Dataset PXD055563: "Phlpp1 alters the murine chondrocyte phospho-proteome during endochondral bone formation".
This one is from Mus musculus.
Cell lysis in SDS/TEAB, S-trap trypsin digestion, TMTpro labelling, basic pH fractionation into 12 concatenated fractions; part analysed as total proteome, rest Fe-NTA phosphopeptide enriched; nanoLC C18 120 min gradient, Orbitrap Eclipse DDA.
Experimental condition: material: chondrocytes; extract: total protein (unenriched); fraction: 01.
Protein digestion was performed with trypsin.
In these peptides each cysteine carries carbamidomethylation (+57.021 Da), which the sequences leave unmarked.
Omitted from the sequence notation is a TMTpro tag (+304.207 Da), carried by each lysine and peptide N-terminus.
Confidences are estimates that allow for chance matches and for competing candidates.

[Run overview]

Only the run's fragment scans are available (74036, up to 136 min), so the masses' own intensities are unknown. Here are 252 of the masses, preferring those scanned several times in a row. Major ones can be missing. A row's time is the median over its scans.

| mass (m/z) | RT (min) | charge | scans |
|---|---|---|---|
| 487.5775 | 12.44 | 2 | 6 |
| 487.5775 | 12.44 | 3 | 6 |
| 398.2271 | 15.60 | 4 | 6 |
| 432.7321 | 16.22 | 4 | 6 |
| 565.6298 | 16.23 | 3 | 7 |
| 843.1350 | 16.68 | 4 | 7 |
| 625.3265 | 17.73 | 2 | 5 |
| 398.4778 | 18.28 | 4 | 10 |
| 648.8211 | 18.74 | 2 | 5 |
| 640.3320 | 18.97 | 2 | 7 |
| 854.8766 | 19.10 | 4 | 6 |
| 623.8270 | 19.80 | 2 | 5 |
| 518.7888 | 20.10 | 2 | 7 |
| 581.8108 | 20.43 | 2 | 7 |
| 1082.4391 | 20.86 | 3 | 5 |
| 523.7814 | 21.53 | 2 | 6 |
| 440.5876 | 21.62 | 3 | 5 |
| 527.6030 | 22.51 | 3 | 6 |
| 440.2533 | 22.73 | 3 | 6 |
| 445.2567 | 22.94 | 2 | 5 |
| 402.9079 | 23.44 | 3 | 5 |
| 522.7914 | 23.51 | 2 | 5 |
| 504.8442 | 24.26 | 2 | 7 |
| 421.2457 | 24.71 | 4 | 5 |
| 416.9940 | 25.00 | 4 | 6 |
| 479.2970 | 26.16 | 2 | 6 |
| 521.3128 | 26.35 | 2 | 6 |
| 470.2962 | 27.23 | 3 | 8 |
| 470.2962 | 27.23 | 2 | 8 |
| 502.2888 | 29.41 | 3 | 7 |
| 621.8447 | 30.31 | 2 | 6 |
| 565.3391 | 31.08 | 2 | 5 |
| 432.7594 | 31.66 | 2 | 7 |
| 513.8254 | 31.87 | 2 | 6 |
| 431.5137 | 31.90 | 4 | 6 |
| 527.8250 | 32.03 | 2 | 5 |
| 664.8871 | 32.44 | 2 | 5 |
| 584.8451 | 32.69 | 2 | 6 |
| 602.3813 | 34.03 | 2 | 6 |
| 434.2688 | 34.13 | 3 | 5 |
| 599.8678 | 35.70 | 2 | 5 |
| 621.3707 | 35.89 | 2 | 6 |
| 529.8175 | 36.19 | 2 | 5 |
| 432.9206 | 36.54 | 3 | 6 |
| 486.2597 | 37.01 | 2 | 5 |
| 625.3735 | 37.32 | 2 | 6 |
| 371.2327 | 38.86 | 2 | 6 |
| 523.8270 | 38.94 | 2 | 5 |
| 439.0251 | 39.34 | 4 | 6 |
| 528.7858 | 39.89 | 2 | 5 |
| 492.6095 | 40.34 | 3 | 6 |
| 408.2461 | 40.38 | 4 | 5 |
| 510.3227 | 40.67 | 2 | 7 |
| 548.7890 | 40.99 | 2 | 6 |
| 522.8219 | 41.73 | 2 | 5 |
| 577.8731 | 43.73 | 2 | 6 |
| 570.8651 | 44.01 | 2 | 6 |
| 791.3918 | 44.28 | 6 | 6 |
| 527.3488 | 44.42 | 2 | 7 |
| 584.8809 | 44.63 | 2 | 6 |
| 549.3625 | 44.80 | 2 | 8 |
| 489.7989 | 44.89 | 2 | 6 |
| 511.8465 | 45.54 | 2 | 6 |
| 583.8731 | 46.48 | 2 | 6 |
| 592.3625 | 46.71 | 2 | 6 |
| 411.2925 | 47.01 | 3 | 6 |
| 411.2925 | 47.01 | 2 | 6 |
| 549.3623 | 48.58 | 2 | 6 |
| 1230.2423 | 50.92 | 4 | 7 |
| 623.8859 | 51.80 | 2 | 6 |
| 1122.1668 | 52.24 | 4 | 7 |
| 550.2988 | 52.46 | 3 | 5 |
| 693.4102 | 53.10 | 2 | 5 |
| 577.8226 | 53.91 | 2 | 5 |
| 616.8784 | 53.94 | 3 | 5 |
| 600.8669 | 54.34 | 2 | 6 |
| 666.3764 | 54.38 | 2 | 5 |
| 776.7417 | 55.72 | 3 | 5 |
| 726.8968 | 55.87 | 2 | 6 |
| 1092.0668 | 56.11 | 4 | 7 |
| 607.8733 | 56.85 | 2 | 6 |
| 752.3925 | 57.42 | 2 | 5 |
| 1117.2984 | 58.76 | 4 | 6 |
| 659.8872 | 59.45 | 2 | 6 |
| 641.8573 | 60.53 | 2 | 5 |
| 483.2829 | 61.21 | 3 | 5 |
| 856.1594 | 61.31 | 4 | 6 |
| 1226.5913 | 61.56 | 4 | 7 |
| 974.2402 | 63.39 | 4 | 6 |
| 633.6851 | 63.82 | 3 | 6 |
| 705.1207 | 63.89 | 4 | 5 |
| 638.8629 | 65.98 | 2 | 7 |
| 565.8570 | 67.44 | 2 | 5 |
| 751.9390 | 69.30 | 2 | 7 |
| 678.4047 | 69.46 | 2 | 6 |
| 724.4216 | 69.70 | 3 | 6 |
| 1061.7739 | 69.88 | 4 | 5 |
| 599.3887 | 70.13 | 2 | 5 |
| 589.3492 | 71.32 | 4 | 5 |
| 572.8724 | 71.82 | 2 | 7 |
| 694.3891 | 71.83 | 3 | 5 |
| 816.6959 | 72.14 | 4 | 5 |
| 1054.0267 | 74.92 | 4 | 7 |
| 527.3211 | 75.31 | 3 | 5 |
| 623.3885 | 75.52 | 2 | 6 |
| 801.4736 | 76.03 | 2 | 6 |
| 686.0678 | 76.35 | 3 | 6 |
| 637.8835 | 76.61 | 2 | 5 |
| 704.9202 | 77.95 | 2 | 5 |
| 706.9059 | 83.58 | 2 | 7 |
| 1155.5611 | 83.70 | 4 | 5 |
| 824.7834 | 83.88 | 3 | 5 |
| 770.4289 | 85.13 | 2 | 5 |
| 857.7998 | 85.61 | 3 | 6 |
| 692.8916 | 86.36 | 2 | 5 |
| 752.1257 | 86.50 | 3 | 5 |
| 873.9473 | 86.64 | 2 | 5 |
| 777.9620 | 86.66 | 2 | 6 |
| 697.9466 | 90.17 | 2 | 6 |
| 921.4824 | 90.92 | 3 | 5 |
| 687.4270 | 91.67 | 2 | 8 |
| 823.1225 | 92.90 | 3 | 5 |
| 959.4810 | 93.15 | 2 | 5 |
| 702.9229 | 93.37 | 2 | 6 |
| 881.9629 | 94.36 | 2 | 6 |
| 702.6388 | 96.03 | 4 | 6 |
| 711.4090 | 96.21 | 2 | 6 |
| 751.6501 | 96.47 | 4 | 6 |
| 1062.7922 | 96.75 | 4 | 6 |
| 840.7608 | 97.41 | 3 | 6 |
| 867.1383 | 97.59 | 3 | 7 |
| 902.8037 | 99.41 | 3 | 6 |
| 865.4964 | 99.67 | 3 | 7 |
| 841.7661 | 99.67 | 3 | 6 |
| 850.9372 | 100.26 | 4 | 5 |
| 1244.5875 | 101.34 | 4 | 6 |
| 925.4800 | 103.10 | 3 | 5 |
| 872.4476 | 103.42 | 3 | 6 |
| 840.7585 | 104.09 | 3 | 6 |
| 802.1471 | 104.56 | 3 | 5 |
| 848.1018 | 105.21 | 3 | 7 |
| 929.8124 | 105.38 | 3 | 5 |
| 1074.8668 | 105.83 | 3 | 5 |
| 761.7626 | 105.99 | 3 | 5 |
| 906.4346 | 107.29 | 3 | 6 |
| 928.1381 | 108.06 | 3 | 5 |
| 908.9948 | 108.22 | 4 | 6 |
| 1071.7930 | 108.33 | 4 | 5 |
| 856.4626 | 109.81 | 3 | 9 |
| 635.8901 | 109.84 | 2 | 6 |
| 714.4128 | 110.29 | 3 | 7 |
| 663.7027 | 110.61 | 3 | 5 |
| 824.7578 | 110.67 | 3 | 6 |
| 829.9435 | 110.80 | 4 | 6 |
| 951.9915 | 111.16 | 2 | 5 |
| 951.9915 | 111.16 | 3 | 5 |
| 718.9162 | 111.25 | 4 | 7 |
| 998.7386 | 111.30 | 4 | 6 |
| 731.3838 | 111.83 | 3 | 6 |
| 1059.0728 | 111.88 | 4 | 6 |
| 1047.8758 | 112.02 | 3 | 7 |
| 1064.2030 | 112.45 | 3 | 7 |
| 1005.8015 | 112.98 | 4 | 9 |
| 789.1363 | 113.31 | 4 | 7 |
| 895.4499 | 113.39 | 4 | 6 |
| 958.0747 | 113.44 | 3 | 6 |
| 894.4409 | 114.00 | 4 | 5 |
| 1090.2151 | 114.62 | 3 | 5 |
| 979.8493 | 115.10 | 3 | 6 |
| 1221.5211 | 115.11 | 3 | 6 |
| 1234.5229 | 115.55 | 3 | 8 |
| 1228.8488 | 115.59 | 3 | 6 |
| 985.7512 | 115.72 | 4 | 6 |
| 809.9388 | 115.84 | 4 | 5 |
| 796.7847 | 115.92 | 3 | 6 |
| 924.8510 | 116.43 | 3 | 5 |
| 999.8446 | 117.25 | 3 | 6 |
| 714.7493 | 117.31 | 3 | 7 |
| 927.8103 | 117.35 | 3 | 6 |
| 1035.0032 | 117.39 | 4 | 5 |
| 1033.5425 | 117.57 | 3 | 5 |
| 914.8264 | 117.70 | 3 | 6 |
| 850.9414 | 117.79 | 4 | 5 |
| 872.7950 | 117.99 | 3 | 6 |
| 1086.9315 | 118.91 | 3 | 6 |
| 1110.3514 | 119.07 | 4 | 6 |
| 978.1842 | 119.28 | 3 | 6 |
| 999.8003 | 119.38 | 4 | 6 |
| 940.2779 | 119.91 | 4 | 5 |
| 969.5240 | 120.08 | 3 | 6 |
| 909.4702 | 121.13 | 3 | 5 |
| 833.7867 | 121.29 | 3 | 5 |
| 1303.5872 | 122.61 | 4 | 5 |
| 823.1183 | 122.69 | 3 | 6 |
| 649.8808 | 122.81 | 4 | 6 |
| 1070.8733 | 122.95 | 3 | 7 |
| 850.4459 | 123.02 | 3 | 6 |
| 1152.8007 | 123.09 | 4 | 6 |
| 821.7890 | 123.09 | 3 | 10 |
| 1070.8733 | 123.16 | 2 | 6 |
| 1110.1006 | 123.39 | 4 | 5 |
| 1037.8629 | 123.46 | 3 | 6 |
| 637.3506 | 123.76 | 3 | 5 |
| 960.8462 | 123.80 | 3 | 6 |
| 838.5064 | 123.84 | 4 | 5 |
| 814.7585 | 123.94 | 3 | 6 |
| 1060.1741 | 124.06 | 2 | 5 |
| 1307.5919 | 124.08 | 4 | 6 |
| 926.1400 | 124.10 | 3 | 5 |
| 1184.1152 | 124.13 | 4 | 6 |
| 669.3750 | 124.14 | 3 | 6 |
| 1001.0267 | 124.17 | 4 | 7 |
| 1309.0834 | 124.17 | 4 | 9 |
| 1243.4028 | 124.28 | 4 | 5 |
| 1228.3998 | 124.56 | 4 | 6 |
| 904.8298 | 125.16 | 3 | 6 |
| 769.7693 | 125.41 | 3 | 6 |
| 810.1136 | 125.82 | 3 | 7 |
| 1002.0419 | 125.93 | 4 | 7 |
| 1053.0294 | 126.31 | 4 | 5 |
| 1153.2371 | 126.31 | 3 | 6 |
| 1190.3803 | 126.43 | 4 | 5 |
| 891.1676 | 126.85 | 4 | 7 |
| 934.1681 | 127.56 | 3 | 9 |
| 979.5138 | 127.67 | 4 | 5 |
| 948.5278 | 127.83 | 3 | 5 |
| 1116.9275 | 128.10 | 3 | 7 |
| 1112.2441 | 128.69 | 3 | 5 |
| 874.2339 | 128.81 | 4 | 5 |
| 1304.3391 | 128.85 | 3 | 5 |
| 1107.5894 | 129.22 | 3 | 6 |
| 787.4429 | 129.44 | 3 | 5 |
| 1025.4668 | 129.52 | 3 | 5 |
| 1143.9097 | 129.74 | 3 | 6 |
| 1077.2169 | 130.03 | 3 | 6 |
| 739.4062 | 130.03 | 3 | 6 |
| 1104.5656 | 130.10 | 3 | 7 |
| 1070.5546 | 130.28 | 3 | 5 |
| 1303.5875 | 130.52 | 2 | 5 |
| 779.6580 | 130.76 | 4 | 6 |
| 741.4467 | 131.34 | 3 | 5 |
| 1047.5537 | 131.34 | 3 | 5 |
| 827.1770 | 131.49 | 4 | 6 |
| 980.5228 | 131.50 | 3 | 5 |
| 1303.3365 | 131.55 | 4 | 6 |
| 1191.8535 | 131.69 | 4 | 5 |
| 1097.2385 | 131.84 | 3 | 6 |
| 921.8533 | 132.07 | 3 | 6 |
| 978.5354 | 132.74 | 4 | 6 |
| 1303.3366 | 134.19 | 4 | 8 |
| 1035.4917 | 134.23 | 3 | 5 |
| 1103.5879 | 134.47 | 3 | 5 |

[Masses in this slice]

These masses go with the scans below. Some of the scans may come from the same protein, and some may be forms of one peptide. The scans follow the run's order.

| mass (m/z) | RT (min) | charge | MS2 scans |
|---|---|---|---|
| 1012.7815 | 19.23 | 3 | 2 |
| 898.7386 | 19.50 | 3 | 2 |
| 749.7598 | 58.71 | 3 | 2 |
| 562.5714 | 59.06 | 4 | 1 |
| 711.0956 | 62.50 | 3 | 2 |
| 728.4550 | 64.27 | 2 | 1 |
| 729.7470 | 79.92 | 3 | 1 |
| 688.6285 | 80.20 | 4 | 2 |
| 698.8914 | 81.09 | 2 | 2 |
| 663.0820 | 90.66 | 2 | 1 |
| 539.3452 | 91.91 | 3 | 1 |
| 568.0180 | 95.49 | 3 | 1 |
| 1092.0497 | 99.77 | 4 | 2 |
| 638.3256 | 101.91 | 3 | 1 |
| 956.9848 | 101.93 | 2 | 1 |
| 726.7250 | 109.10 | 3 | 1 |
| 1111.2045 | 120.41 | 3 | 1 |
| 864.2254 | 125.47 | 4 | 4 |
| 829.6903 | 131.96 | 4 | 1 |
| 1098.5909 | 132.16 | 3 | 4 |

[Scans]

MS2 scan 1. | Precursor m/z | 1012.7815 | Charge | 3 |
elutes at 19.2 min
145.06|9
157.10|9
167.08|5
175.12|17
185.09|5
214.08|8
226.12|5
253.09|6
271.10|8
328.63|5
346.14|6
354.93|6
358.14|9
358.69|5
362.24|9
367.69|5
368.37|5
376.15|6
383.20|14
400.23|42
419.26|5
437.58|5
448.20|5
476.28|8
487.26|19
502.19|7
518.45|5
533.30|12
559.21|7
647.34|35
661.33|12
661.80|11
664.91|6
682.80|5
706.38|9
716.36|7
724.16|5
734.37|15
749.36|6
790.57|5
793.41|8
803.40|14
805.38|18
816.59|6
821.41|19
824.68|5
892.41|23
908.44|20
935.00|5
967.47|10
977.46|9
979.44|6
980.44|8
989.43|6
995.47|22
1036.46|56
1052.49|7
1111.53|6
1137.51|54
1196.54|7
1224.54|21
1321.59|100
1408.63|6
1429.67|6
First choice: GGGGNSSSSGSGSGSGSGSPSTGSSGSSSSPGAR, probability 0.99
Source protein: Aspartyl/asparaginyl beta-hydroxylase (Asph, Q8BSY0)
Annotated peaks:
internal SG	145.06
internal SP-CO	157.10
internal SP-H2O	167.08
y1	175.12
internal SP	185.09
internal PGA	226.12
internal GNSS	346.14
b1	362.24
internal NSSS	376.15
y4-NH3	383.20
y4	400.23
b2	419.26
b3	476.28
y5	487.26
b4	533.30
b5	647.34
y7	661.33
a6	706.38
b6-H2O	716.36
b6	734.37
a7	793.41
b7-H2O	803.40
y9	805.38
b7	821.41
y10	892.41
b8	908.44
a9	967.47
b9-H2O	977.46
y11	979.44
b9	995.47
y12	1036.46
b10	1052.49
y13	1137.51
b12	1196.54
y14	1224.54
y15	1321.59
y16	1408.63

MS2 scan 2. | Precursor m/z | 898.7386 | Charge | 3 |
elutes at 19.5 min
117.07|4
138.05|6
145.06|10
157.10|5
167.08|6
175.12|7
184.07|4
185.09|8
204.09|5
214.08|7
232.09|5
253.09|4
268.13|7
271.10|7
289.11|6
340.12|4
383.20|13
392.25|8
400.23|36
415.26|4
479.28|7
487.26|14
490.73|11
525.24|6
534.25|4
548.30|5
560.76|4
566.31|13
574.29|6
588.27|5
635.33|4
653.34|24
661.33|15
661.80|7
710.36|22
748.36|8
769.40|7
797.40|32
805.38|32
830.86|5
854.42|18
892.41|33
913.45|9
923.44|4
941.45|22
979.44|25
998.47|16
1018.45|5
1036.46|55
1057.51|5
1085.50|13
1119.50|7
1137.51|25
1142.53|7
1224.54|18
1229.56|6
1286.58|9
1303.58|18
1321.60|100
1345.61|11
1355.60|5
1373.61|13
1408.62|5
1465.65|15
Compared with scan 1, this peptide measures about 342.13 Da lighter. The peaks in common include scan 1's y9, y10, y11, y12, y13, y14, y15 and y16. Shifted by that mass: that scan's b6 to 392.25 (b1 here), b7 to 479.28 (b2 here), b8 to 566.31 (b3 here), b9 to 653.34 (b4 here), b10 to 710.36 (b5 here).
First choice: SSSSGSGSGSGSGSPSTGSSGSSSSPGAR, probability 0.99
Source protein: Aspartyl/asparaginyl beta-hydroxylase (Asph, Q8BSY0)
Annotated peaks:
internal SG-CO	117.07
internal SG	145.06
internal SP-CO	157.10
internal SP-H2O	167.08
y1	175.12
internal SP	185.09
internal SSG-H2O	214.08
internal SSG	232.09
internal SGSG	289.11
y4-NH3	383.20
b1	392.25
y4	400.23
b2	479.28
y5	487.26
b3-H2O	548.30
b3	566.31
y6	574.29
b4-H2O	635.33
b4	653.34
y7	661.33
b5	710.36
y8	748.36
a6	769.40
b6	797.40
y9	805.38
b7	854.42
y10	892.41
a8	913.45
b8-H2O	923.44
b8	941.45
y11	979.44
b9	998.47
y12-H2O	1018.45
y12	1036.46
a10	1057.51
b10	1085.50
y13-H2O	1119.50
y13	1137.51
b11	1142.53
y14	1224.54
b12	1229.56
b13	1286.58
y15-H2O	1303.58
y15	1321.60
a14	1345.61
b14-H2O	1355.60
b14	1373.61
y16	1408.62
y17	1465.65

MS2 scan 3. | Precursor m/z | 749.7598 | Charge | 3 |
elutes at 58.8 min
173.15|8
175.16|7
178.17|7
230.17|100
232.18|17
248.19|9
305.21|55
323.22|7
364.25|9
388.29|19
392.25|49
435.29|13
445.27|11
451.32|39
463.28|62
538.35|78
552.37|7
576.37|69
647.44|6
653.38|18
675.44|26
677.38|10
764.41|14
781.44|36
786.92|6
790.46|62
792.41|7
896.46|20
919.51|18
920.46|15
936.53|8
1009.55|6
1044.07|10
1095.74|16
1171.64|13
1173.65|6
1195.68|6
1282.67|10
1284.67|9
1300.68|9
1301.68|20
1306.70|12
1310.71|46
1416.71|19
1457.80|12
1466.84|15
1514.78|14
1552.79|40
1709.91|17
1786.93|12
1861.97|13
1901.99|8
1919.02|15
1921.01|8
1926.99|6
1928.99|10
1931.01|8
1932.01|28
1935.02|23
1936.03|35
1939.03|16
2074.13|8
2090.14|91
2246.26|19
First choice: SALVDEKDQDSK, probability 0.99
Source protein: Glutaredoxin-related protein 5, mitochondrial (Glrx5, Q80Y14)
Annotated peaks:
cleaved tag	305.21
a1	364.25
b1	392.25
a2	435.29
b2-H2O	445.27
y1	451.32
b2	463.28
y2	538.35
b3	576.37
a4	647.44
y3	653.38
b4	675.44
internal DEK	677.38
y4-NH3	764.41
y4	781.44
y8++	786.92
b5	790.46
internal DEKD	792.41
y5	896.46
b6	919.51
y7	1457.80
b8	1466.84
b10	1709.91

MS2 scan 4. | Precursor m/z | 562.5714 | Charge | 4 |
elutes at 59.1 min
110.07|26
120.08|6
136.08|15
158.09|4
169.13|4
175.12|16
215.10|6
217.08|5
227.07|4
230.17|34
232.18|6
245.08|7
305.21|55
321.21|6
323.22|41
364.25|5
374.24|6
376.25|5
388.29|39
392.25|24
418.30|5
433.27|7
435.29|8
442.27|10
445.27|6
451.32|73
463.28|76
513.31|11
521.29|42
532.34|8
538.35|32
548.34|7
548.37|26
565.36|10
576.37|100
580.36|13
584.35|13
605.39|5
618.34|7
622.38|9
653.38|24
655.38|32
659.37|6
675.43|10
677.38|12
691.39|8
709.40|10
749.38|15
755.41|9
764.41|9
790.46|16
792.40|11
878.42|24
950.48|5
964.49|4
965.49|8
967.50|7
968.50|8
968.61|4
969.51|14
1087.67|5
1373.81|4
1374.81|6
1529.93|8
The same neutral mass as scan 3, in a different charge state and at about the same time. The peaks in common include scan 3's b1, b2, b3, b4, b5, y1, y2 and y3.
First choice: SALVDEKDQDSK, probability 0.99
Source protein: Glutaredoxin-related protein 5, mitochondrial (Glrx5, Q80Y14)
Annotated peaks:
cleaved tag	305.21
a1	364.25
b1	392.25
a2	435.29
b2-H2O	445.27
y1	451.32
b2	463.28
y2	538.35
a3	548.37
b3	576.37
y3	653.38
internal DEK-H2O	659.37
b4	675.43
internal DEK	677.38
y4-NH3	764.41
b5	790.46
internal DEKD	792.40

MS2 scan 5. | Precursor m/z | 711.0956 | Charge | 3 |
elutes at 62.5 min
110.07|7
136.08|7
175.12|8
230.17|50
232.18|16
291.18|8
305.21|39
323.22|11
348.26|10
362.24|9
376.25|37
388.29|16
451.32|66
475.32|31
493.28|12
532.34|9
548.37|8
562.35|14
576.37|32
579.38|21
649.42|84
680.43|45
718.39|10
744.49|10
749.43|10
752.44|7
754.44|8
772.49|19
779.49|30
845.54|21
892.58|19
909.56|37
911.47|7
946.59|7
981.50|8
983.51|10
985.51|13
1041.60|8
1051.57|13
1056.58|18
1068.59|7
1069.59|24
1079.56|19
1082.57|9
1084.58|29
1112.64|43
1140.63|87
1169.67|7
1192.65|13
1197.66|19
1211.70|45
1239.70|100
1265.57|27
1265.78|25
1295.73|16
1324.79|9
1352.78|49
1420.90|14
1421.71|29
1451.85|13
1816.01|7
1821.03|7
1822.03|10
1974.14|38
First choice: GKDCAVIVTQK, probability 0.99
Source protein: Proteasome subunit alpha type-6 (Psma6, Q9QUM9)
Annotated peaks:
cleaved tag	305.21
b1	362.24
y1	451.32
y2-NH3	562.35
y2	579.38
y3	680.43
y4	779.49
y5	892.58
b3	909.56
a4	1041.60
b4	1069.59
a5	1112.64
b5	1140.63
a6	1211.70
b6	1239.70
a7	1324.79
b7	1352.78
b8	1451.85

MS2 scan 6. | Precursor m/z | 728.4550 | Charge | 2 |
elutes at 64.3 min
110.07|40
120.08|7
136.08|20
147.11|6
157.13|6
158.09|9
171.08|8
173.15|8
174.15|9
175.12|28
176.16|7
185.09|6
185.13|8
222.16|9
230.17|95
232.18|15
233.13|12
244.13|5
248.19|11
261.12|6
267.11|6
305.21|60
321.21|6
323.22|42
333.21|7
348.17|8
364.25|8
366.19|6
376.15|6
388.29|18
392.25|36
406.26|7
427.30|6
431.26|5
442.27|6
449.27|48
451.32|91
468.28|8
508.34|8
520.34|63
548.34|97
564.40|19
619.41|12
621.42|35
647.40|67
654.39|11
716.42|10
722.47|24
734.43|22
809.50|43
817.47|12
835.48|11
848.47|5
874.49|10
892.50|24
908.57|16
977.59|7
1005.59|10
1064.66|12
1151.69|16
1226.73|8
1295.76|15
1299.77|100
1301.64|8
First choice: SGVVSTGLK, probability 0.99
Source protein: Elongation factor 2 (Eef2, P58252)
Annotated peaks:
cleaved tag	305.21
a1	364.25
b1	392.25
b2-H2O	431.26
b2	449.27
y1	451.32
a3	520.34
b3	548.34
y2	564.40
a4	619.41
y3	621.42
b4	647.40
b5-H2O	716.42
y4	722.47
b5	734.43
y5	809.50
b6-H2O	817.47
b6	835.48
b7-H2O	874.49
b7	892.50
y6	908.57
a8	977.59
b8	1005.59
y8	1064.66

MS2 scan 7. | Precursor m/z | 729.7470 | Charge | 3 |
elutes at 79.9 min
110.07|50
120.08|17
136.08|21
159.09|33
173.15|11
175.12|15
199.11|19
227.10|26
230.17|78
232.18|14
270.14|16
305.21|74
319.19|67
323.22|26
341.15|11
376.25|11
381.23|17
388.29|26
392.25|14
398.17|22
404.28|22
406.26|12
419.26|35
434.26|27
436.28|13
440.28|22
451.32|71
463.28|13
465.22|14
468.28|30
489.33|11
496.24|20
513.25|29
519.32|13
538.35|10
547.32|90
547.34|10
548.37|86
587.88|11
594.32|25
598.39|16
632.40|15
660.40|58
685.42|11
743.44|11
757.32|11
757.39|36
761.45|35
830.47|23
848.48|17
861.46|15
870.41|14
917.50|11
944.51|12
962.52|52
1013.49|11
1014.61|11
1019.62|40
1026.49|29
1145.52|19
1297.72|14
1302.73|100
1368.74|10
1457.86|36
First choice: YFDPAN(+0.98)GKFSK, probability 0.70
Source protein: Elongation factor 2 (Eef2, P58252), if the peptide is right
Annotated peaks:
imm F	120.08
imm Y	136.08
cleaved tag	305.21
a1	440.28
y1	451.32
b1	468.28
y2	538.35
y5++	587.88
y3	685.42
b6	1013.49
y8	1457.86

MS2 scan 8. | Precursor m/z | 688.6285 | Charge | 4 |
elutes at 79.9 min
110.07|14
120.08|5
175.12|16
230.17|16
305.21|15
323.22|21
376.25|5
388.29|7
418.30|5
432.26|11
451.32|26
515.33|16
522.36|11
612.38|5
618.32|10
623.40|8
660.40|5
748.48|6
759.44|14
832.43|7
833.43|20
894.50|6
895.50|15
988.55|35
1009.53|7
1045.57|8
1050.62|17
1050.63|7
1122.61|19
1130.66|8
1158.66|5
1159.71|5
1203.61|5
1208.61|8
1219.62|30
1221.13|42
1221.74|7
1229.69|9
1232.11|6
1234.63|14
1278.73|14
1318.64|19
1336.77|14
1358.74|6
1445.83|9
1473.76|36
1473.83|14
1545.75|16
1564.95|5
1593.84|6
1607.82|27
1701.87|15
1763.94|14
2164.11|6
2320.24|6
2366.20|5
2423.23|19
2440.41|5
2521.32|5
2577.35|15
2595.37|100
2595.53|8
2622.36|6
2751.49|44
First choice: ARPFPDGLAEDIDKGEVSAR, probability 0.99
Source protein: Elongation factor 2 (Eef2, P58252)
Annotated peaks:
imm F	120.08
y1	175.12
cleaved tag	305.21
b1	376.25
y4	432.26
b2-NH3	515.33
b3-NH3	612.38
y6	618.32
b4-NH3	759.44
b6	988.55
b7	1045.57
y7	1050.62
a8	1130.66
b8	1158.66
b9	1229.69
y9	1278.73
b10	1358.74
b11	1473.76
y12	1593.84
b13	1701.87
y14	1763.94
b16	2320.24
p	2751.49

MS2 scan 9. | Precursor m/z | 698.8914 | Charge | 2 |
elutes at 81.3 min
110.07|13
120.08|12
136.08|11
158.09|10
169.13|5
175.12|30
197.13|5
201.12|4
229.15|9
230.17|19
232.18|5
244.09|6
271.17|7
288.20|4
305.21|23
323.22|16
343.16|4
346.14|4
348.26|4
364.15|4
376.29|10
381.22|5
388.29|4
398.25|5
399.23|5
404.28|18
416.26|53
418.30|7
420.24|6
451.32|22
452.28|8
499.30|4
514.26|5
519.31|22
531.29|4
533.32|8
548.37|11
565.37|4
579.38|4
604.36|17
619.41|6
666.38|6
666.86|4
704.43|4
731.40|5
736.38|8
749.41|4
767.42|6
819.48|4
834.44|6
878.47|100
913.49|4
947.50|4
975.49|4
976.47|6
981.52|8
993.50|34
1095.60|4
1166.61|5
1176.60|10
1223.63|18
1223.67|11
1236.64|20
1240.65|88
First choice: VN(+0.98)FTVDQIR, probability 0.99
Source protein: Elongation factor 2 (Eef2, P58252)
Annotated peaks:
imm F	120.08
y1-NH3	158.09
y1	175.12
internal TV	201.12
internal DQ	244.09
y2-NH3	271.17
y2	288.20
cleaved tag	305.21
internal VDQ	343.16
internal N(+0.98)FT-H2O	346.14
internal N(+0.98)FT	364.15
a1	376.29
y3-H2O	398.25
y3-NH3	399.23
b1	404.28
y3	416.26
y4-NH3	514.26
b2	519.31
y4	531.29
b3	666.38
y6	731.40
b4-H2O	749.41
b4	767.42
y7	878.47
y8-H2O	975.49
y8-NH3	976.47
b6	981.52
y8	993.50

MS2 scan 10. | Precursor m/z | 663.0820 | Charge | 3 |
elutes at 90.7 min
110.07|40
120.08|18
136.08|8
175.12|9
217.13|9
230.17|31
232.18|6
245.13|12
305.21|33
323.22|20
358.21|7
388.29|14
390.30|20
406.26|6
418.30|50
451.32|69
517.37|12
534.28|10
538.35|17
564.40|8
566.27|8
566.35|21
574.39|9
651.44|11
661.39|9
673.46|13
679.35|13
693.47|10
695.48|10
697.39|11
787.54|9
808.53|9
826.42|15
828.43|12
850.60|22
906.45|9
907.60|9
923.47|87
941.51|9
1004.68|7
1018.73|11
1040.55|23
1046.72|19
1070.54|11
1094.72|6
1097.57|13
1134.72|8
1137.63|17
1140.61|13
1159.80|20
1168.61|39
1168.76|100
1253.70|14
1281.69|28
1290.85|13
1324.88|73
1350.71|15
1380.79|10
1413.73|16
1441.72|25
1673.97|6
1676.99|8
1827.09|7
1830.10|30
First choice: IKPVLMMN(+0.98)K, probability 0.99
Source protein: Elongation factor 2 (Eef2, P58252)
Annotated peaks:
cleaved tag	305.21
a1	390.30
b1	418.30
y1	451.32
y2	566.35
y3	697.39
y4	828.43
b2	850.60
y5	941.51
a4	1018.73
b4	1046.72
y7	1137.63
b5	1159.80
b6	1290.85

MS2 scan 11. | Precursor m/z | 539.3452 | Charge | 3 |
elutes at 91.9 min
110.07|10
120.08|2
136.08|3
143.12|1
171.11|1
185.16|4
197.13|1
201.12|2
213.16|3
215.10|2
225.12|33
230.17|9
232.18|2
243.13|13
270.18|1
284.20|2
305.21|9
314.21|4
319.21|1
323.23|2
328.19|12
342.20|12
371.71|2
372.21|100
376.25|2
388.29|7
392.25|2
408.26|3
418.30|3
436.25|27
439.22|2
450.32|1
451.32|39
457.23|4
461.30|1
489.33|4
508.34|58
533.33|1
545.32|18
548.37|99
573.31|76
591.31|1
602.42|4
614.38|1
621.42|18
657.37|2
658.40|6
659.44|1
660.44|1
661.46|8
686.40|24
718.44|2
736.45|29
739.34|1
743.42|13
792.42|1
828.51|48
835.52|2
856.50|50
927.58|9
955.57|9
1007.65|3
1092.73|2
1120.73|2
First choice: MHLGLVIPK, probability 0.99
Source protein: Aspartyl/asparaginyl beta-hydroxylase (Asph, Q8BSY0)
Annotated peaks:
imm H	110.07
internal LG-CO	143.12
internal LG	171.11
internal LV-CO	185.16
internal LV	213.16
internal GLV	270.18
internal LGL	284.20
cleaved tag	305.21
b4++	372.21
a1	408.26
b1	436.25
y1	451.32
a2	545.32
y2	548.37
b2	573.31
a3	658.40
y3	661.46
b3	686.40
b4	743.42
a5	828.51
b5	856.50
a6	927.58
b6	955.57

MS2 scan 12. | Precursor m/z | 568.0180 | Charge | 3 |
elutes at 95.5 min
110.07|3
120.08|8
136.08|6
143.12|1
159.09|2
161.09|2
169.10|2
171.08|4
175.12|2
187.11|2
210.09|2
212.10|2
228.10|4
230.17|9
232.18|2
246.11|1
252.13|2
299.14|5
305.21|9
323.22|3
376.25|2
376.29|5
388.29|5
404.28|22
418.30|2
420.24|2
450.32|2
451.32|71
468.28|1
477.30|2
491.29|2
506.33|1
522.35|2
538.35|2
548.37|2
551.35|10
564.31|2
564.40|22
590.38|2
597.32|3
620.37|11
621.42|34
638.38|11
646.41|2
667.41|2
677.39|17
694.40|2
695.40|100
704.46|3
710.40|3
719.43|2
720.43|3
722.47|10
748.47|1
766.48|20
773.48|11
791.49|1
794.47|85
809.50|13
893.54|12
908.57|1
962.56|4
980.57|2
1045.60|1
Relative to scan 6, this peptide measures about 246.14 Da heavier. Shared peaks include that scan's y1, y2, y3, y4, y5 and y6. Shifted by that mass: scan 6's b1 to 638.38 (b3 here), b2 to 695.40 (b4 here), b3 to 794.47 (b5 here), b4 to 893.54 (b6 here), b5 to 980.57 (b7 here).
First choice: VFSGVVSTGLK, probability 0.99
Source protein: Elongation factor 2 (Eef2, P58252)
Annotated peaks:
imm F	120.08
internal VS-H2O	169.10
internal VS	187.11
internal STG-H2O	228.10
internal STG	246.11
cleaved tag	305.21
a1	376.29
b1	404.28
y1	451.32
b2	551.35
y2	564.40
b3-H2O	620.37
y3	621.42
b3	638.38
a4	667.41
b4-H2O	677.39
b4	695.40
y4-H2O	704.46
y4	722.47
a5	766.48
y5-H2O	791.49
b5	794.47
y5	809.50
b6	893.54
y6	908.57
b7-H2O	962.56
b7	980.57

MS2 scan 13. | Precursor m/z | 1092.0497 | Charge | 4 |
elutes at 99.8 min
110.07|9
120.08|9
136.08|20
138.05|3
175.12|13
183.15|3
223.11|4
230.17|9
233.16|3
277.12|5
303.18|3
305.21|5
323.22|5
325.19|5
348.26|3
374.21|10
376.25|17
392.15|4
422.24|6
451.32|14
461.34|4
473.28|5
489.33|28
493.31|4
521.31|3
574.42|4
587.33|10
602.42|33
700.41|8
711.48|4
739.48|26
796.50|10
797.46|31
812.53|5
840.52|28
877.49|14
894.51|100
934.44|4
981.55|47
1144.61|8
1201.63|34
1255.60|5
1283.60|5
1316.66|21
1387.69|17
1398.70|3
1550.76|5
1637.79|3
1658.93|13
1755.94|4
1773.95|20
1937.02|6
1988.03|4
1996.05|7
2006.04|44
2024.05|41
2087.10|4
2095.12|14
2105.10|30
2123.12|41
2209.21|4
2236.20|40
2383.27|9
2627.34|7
First choice: ALIHTPPQRPQDDYSVLFEDTSYADGYSPPLNVAQR, probability 0.99
Source protein: SAGA-associated factor 29 (Sgf29, Q9DA08)
Annotated peaks:
imm H	110.07
imm F	120.08
imm Y	136.08
y1	175.12
internal FE	277.12
y2	303.18
cleaved tag	305.21
internal PLN	325.19
a1	348.26
y3	374.21
b1	376.25
internal FED	392.15
internal PPLN	422.24
a2	461.34
y4	473.28
b2	489.33
internal PPLNV	521.31
a3	574.42
y5	587.33
b3	602.42
y6	700.41
a4	711.48
b4	739.48
y7	797.46
a5	812.53
b5	840.52
y8-NH3	877.49
y8	894.51
y9	981.55
y10	1144.61
y11	1201.63
y12	1316.66
y13	1387.69
y14	1550.76
y15	1637.79
b12	1658.93
b13-H2O	1755.94
b13	1773.95
b14	1937.02
a15	1996.05
b15-H2O	2006.04
b15	2024.05
a16	2095.12
b16-H2O	2105.10
b16	2123.12
b17	2236.20
b18	2383.27
b20	2627.34

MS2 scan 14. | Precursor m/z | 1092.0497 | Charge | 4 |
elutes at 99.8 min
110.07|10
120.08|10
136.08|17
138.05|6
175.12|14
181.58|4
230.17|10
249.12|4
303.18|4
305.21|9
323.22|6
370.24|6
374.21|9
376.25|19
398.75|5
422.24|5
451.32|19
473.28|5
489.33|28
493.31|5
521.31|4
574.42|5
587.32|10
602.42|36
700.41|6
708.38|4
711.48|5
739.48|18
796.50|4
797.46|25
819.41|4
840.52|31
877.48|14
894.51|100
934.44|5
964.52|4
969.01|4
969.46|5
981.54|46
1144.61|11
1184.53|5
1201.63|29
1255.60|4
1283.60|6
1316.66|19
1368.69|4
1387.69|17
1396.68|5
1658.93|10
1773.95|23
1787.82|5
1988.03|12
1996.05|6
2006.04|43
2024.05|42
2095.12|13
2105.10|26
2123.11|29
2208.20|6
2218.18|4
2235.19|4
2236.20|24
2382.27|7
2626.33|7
The same precursor as scan 13 and at about the same time. Recurring here: scan 13's y6, y7, y8, y9, y10, y11, y12 and y13.
First choice: ALIHTPPQRPQDDYSVLFEDTSYADGYSPPLNVAQR, probability 0.99
Source protein: SAGA-associated factor 29 (Sgf29, Q9DA08)
Annotated peaks:
imm H	110.07
imm F	120.08
imm Y	136.08
y1	175.12
y2	303.18
cleaved tag	305.21
b4++	370.24
y3	374.21
b1	376.25
internal PPLN	422.24
y4	473.28
b2	489.33
internal PPLNV	521.31
a3	574.42
y5	587.32
b3	602.42
y6	700.41
b16+++	708.38
a4	711.48
b4	739.48
y7	797.46
b5	840.52
y8-NH3	877.48
y8	894.51
y9-NH3	964.52
b14++	969.01
y9	981.54
y10	1144.61
y11	1201.63
y12	1316.66
y13	1387.69
b12	1658.93
b13	1773.95
a15	1996.05
b15-H2O	2006.04
b15	2024.05
a16	2095.12
b16-H2O	2105.10
b16	2123.11
a17	2208.20
b17-H2O	2218.18
b17	2236.20

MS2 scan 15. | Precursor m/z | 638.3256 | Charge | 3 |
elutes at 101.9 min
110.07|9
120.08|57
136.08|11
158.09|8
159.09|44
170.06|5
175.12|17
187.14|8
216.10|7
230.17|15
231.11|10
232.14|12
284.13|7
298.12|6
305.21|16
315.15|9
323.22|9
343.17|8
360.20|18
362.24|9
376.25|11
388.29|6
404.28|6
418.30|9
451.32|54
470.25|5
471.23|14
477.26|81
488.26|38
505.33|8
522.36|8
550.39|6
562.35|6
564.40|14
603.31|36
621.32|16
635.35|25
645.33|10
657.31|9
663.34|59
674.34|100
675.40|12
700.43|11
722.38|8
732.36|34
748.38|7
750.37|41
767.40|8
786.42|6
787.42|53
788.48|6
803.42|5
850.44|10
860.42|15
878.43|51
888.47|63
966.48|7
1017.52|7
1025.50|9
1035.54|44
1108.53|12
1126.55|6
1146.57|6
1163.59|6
First choice: GDWSQFTLWQQGR, probability 0.99
Source protein: Aspartyl/asparaginyl beta-hydroxylase (Asph, Q8BSY0)
Annotated peaks:
imm F	120.08
y1-NH3	158.09
imm W	159.09
y1	175.12
internal SQ	216.10
y2	232.14
cleaved tag	305.21
internal WQ	315.15
y3-NH3	343.17
y3	360.20
b1	362.24
y4-H2O	470.25
y4-NH3	471.23
b2	477.26
y4	488.26
a3	635.35
b3-H2O	645.33
y5-NH3	657.31
b3	663.34
y5	674.34
a4	722.38
b4-H2O	732.36
b4	750.37
y6	787.42
a5	850.44
b5-H2O	860.42
b5	878.43
y7	888.47
y8-H2O	1017.52
b6	1025.50
y8	1035.54
b7-H2O	1108.53
b7	1126.55
y9-NH3	1146.57
y9	1163.59

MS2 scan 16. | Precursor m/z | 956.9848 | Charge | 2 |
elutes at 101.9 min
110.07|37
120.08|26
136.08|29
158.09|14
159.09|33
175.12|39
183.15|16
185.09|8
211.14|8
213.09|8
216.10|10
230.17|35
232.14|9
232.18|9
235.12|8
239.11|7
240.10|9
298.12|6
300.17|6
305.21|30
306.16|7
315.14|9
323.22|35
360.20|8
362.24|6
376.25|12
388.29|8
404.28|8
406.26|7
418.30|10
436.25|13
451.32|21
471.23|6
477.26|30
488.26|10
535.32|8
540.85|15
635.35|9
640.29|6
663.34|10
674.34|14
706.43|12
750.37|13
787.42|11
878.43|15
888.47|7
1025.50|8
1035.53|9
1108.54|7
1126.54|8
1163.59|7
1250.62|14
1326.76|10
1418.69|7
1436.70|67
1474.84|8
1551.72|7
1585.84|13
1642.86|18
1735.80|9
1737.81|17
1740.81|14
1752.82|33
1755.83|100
Same neutral mass as scan 15, at another charge and at about the same time. The peaks in common include scan 15's y2, y3, y4, y5, y6, y7, y8 and y9.
First choice: GDWSQFTLWQQGR, probability 0.99
Source protein: Aspartyl/asparaginyl beta-hydroxylase (Asph, Q8BSY0)
Annotated peaks:
imm F	120.08
y1-NH3	158.09
imm W	159.09
y1	175.12
y2	232.14
cleaved tag	305.21
y3	360.20
b1	362.24
y4-NH3	471.23
b2	477.26
y4	488.26
a3	635.35
b3	663.34
y5	674.34
b4	750.37
y6	787.42
b5	878.43
y7	888.47
b6	1025.50
y8	1035.53
b7-H2O	1108.54
b7	1126.54
y9	1163.59
y10	1250.62
y11-H2O	1418.69
y11	1436.70
y12	1551.72

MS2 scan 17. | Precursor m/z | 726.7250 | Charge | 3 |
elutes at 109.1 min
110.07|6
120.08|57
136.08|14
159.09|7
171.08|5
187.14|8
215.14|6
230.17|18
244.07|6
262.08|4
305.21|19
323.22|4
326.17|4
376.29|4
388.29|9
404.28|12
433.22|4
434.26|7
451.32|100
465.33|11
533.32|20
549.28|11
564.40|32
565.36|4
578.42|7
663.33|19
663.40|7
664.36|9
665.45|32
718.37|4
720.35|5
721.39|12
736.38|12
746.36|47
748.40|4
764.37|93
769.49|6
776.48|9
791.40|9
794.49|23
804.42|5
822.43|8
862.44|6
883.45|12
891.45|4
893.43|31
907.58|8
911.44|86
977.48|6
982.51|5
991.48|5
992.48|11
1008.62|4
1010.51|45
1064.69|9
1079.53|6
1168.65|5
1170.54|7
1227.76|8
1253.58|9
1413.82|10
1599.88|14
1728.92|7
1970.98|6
First choice: EDNTFVCTLETLK, probability 0.99
Source protein: BTB/POZ domain-containing protein KCTD4 (Kctd4, Q9D7X1)
Annotated peaks:
imm F	120.08
internal TL-CO	187.14
internal TL	215.14
internal CT-H2O	244.07
internal CT	262.08
cleaved tag	305.21
b1	434.26
y1	451.32
b2	549.28
y2	564.40
b3	663.33
y3	665.45
a4	736.38
b4-H2O	746.36
b4	764.37
y4-H2O	776.48
y4	794.49
a5	883.45
b5-H2O	893.43
y5	907.58
b5	911.44
a6	982.51
y6	1008.62
b6	1010.51
y7	1168.65
b7	1170.54
b8-H2O	1253.58

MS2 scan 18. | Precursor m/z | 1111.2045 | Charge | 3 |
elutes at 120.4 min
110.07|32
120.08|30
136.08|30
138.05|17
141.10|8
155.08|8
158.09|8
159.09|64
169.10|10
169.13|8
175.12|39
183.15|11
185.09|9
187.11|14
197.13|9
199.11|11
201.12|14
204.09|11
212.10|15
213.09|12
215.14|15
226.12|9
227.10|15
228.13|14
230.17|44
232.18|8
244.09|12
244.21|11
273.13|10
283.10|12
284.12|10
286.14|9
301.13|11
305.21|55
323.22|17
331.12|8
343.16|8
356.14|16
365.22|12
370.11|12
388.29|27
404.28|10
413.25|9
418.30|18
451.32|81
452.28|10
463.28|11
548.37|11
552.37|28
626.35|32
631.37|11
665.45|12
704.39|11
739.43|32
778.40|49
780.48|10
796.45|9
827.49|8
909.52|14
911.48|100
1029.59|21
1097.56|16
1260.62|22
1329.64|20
First choice: GTYLGDWYSVNWMEDSDVEDLTK, probability 0.99
Source protein: Legumain (Lgmn, O89017)
Annotated peaks:
imm Y	136.08
imm W	159.09
internal LGD	286.14
cleaved tag	305.21
y1	451.32
b2	463.28
y2	552.37
b3	626.35
y3	665.45
b4	739.43
y4	780.48
b5	796.45
y5	909.52
b6	911.48
b7	1097.56
b8	1260.62
b9-H2O	1329.64

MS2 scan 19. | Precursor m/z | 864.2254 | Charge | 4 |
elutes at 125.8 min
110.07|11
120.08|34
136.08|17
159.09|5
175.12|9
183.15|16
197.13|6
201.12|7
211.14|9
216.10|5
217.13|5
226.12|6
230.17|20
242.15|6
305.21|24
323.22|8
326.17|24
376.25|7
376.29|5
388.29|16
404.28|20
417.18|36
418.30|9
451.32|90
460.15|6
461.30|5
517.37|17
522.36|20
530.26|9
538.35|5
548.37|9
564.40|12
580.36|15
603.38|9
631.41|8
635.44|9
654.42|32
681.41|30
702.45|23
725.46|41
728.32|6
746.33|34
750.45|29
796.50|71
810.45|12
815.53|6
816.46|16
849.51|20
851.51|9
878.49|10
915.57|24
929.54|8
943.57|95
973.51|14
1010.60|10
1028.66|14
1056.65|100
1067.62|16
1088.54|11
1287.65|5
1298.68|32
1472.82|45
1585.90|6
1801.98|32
First choice: VLHAAFIPFGDITDIQIPLDYETEK, probability 0.99
Source protein: Peptidyl-prolyl cis-trans isomerase E (Ppie, Q9QZH3)
Annotated peaks:
imm H	110.07
imm F	120.08
imm Y	136.08
internal IP-CO	183.15
internal IP	211.14
internal IQ	242.15
cleaved tag	305.21
internal PLD	326.17
a1	376.29
b1	404.28
internal PFGD	417.18
y1	451.32
b2	517.37
internal PFGDI	530.26
y2	580.36
b3	654.42
y3	681.41
b4	725.46
b5	796.50
y4	810.45
a6	915.57
b6	943.57
y5	973.51
a7	1028.66
b7	1056.65
y6	1088.54
y8	1298.68
b11	1472.82
b12	1585.90
b14	1801.98

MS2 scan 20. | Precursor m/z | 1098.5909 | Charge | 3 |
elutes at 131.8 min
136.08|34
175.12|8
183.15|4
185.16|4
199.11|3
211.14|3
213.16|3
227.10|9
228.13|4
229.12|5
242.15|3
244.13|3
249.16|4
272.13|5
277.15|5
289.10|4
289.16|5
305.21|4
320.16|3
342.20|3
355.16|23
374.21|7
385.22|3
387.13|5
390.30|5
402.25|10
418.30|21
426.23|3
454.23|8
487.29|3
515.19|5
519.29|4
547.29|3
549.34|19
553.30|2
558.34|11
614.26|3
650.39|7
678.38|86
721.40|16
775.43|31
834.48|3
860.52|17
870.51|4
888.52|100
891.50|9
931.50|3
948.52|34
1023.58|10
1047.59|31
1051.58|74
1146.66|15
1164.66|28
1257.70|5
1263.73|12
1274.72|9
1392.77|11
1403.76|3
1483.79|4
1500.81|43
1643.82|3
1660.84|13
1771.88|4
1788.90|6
First choice: LMEPIYLVEIQCPEQVVGGIYGVLNR, probability 0.99
Source protein: Elongation factor 2 (Eef2, P58252)
Annotated peaks:
imm Y	136.08
y1	175.12
internal PI-CO	183.15
internal LV-CO	185.16
internal EP-CO	199.11
internal PI	211.14
internal LV	213.16
internal EP	227.10
internal QV	228.13
internal VE	229.12
internal IQ	242.15
internal IY-CO	249.16
y2-NH3	272.13
internal IY	277.15
internal QC	289.10
y2	289.16
cleaved tag	305.21
internal YGV	320.16
internal LVE	342.20
internal PEQ	355.16
internal PIY	374.21
y3-NH3	385.22
internal CPE	387.13
a1	390.30
y3	402.25
b1	418.30
internal PEQV	454.23
internal PIYL	487.29
internal QCPE	515.19
b2	549.34
internal PEQVV	553.30
y5	558.34
a3	650.39
b3	678.38
y6	721.40
b4	775.43
y7	834.48
a5	860.52
b5-H2O	870.51
b5	888.52
y8	891.50
y9-NH3	931.50
y9	948.52
a6	1023.58
y10	1047.59
b6	1051.58
y11	1146.66
b7	1164.66
y12-NH3	1257.70
b8	1263.73
y12	1274.72
b9	1392.77
y13	1403.76
y14-NH3	1483.79
y14	1500.81
y15-NH3	1643.82
y15	1660.84
y16-NH3	1771.88
y16	1788.90

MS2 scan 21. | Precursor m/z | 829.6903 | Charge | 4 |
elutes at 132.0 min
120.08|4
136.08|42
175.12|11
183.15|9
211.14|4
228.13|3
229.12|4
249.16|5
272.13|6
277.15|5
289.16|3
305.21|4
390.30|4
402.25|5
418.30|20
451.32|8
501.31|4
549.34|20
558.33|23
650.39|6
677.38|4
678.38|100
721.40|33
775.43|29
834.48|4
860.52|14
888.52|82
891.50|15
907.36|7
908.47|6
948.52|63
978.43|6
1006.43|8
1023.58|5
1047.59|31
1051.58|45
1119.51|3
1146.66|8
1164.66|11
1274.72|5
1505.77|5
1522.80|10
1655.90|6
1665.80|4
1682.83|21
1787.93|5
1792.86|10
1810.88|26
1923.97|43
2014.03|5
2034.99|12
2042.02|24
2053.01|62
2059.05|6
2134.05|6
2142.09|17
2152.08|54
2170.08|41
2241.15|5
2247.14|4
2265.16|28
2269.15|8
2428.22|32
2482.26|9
Compared with scan 20, this peptide measures about 21.98 Da heavier. The peaks in common include scan 20's y5, y6, y7, y8, y9, y10, y11 and y12. Shifted by that mass: that scan's y14 to 1522.80, y15 to 1682.83, y16 to 1810.88.
First choice: LMEPIYLVEIQCPEQVVGGIYGVLNR + a sodium ion in place of a proton (+21.982 Da) (site open), probability 0.90
Source protein: Elongation factor 2 (Eef2, P58252)
Annotated peaks:
imm Y	136.08
y1	175.12
internal PI-CO	183.15
internal PI	211.14
internal QV	228.13
internal VE	229.12
internal IY-CO	249.16
y2-NH3	272.13
internal IY	277.15
y2	289.16
cleaved tag	305.21
a1	390.30
y3	402.25
b1	418.30
y4	501.31
b2	549.34
y5	558.33
a3	650.39
b3	678.38
y6	721.40
b4	775.43
y7	834.48
a5	860.52
b5	888.52
y8	891.50
y9	948.52
a6	1023.58
y10	1047.59
b6	1051.58
y11	1146.66
b7	1164.66
y12	1274.72
y14-NH3	1505.77
y14	1522.80
y15-NH3	1665.80
y15	1682.83
y16-H2O	1792.86
y16	1810.88
y17	1923.97
a14	2014.03
y18-H2O	2034.99
b14	2042.02
y18	2053.01
y19-H2O	2134.05
a15	2142.09
y19	2152.08
b15	2170.08
a16	2241.15
y20-H2O	2247.14
y20	2265.16
b16	2269.15
y21	2428.22
b19	2482.26

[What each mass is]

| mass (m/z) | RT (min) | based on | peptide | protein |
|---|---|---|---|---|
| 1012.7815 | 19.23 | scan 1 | GGGGNSSSSGSGSGSGSGSPSTGSSGSSSSPGAR | Asph |
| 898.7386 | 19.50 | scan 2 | SSSSGSGSGSGSGSPSTGSSGSSSSPGAR | Asph |
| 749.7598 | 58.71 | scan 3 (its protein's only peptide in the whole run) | SALVDEKDQDSK | Glrx5 (rests on one peptide) |
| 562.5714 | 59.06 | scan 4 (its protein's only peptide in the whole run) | SALVDEKDQDSK | Glrx5 (rests on one peptide) |
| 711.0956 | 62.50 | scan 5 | GKDCAVIVTQK | Psma6 |
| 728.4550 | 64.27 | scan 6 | SGVVSTGLK | Eef2 |
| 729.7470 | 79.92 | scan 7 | YFDPAN(+0.98)GKFSK (uncertain) | Eef2, if the peptide is right |
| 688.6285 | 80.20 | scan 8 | ARPFPDGLAEDIDKGEVSAR | Eef2 |
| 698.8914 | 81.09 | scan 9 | VN(+0.98)FTVDQIR | Eef2 |
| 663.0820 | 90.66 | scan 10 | IKPVLMMN(+0.98)K | Eef2 |
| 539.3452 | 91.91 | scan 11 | MHLGLVIPK | Asph |
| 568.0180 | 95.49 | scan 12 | VFSGVVSTGLK | Eef2 |
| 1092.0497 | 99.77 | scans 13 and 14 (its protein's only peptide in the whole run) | ALIHTPPQRPQDDYSVLFEDTSYADGYSPPLNVAQR | Sgf29 (rests on one peptide) |
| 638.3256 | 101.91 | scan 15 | GDWSQFTLWQQGR | Asph |
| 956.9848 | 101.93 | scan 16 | GDWSQFTLWQQGR | Asph |
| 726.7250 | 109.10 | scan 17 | EDNTFVCTLETLK | Kctd4 |
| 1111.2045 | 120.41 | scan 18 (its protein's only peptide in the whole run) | GTYLGDWYSVNWMEDSDVEDLTK | Lgmn (rests on one peptide) |
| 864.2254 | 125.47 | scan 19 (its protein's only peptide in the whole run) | VLHAAFIPFGDITDIQIPLDYETEK | Ppie (rests on one peptide) |
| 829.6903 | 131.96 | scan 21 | LMEPIYLVEIQCPEQVVGGIYGVLNR with a sodium ion in place of a proton (+21.982 Da); the site is not settled | Eef2 |
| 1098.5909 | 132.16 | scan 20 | LMEPIYLVEIQCPEQVVGGIYGVLNR | Eef2 |

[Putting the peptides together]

- Scans 1, 2, 11, 15 and 16: 4 peptides of Aspartyl/asparaginyl beta-hydroxylase (Asph, Q8BSY0). These scans cover residues 9-42, 606-618 and 672-680 of its 741 residues.
- Scans 6, 8, 9, 10, 12, 20 and 21: 6 peptides of Elongation factor 2 (Eef2, P58252). These scans cover residues 2-10, 151-159, 416-426, 606-625 and 740-765 of its 858 residues. Scan 7 may belong here too.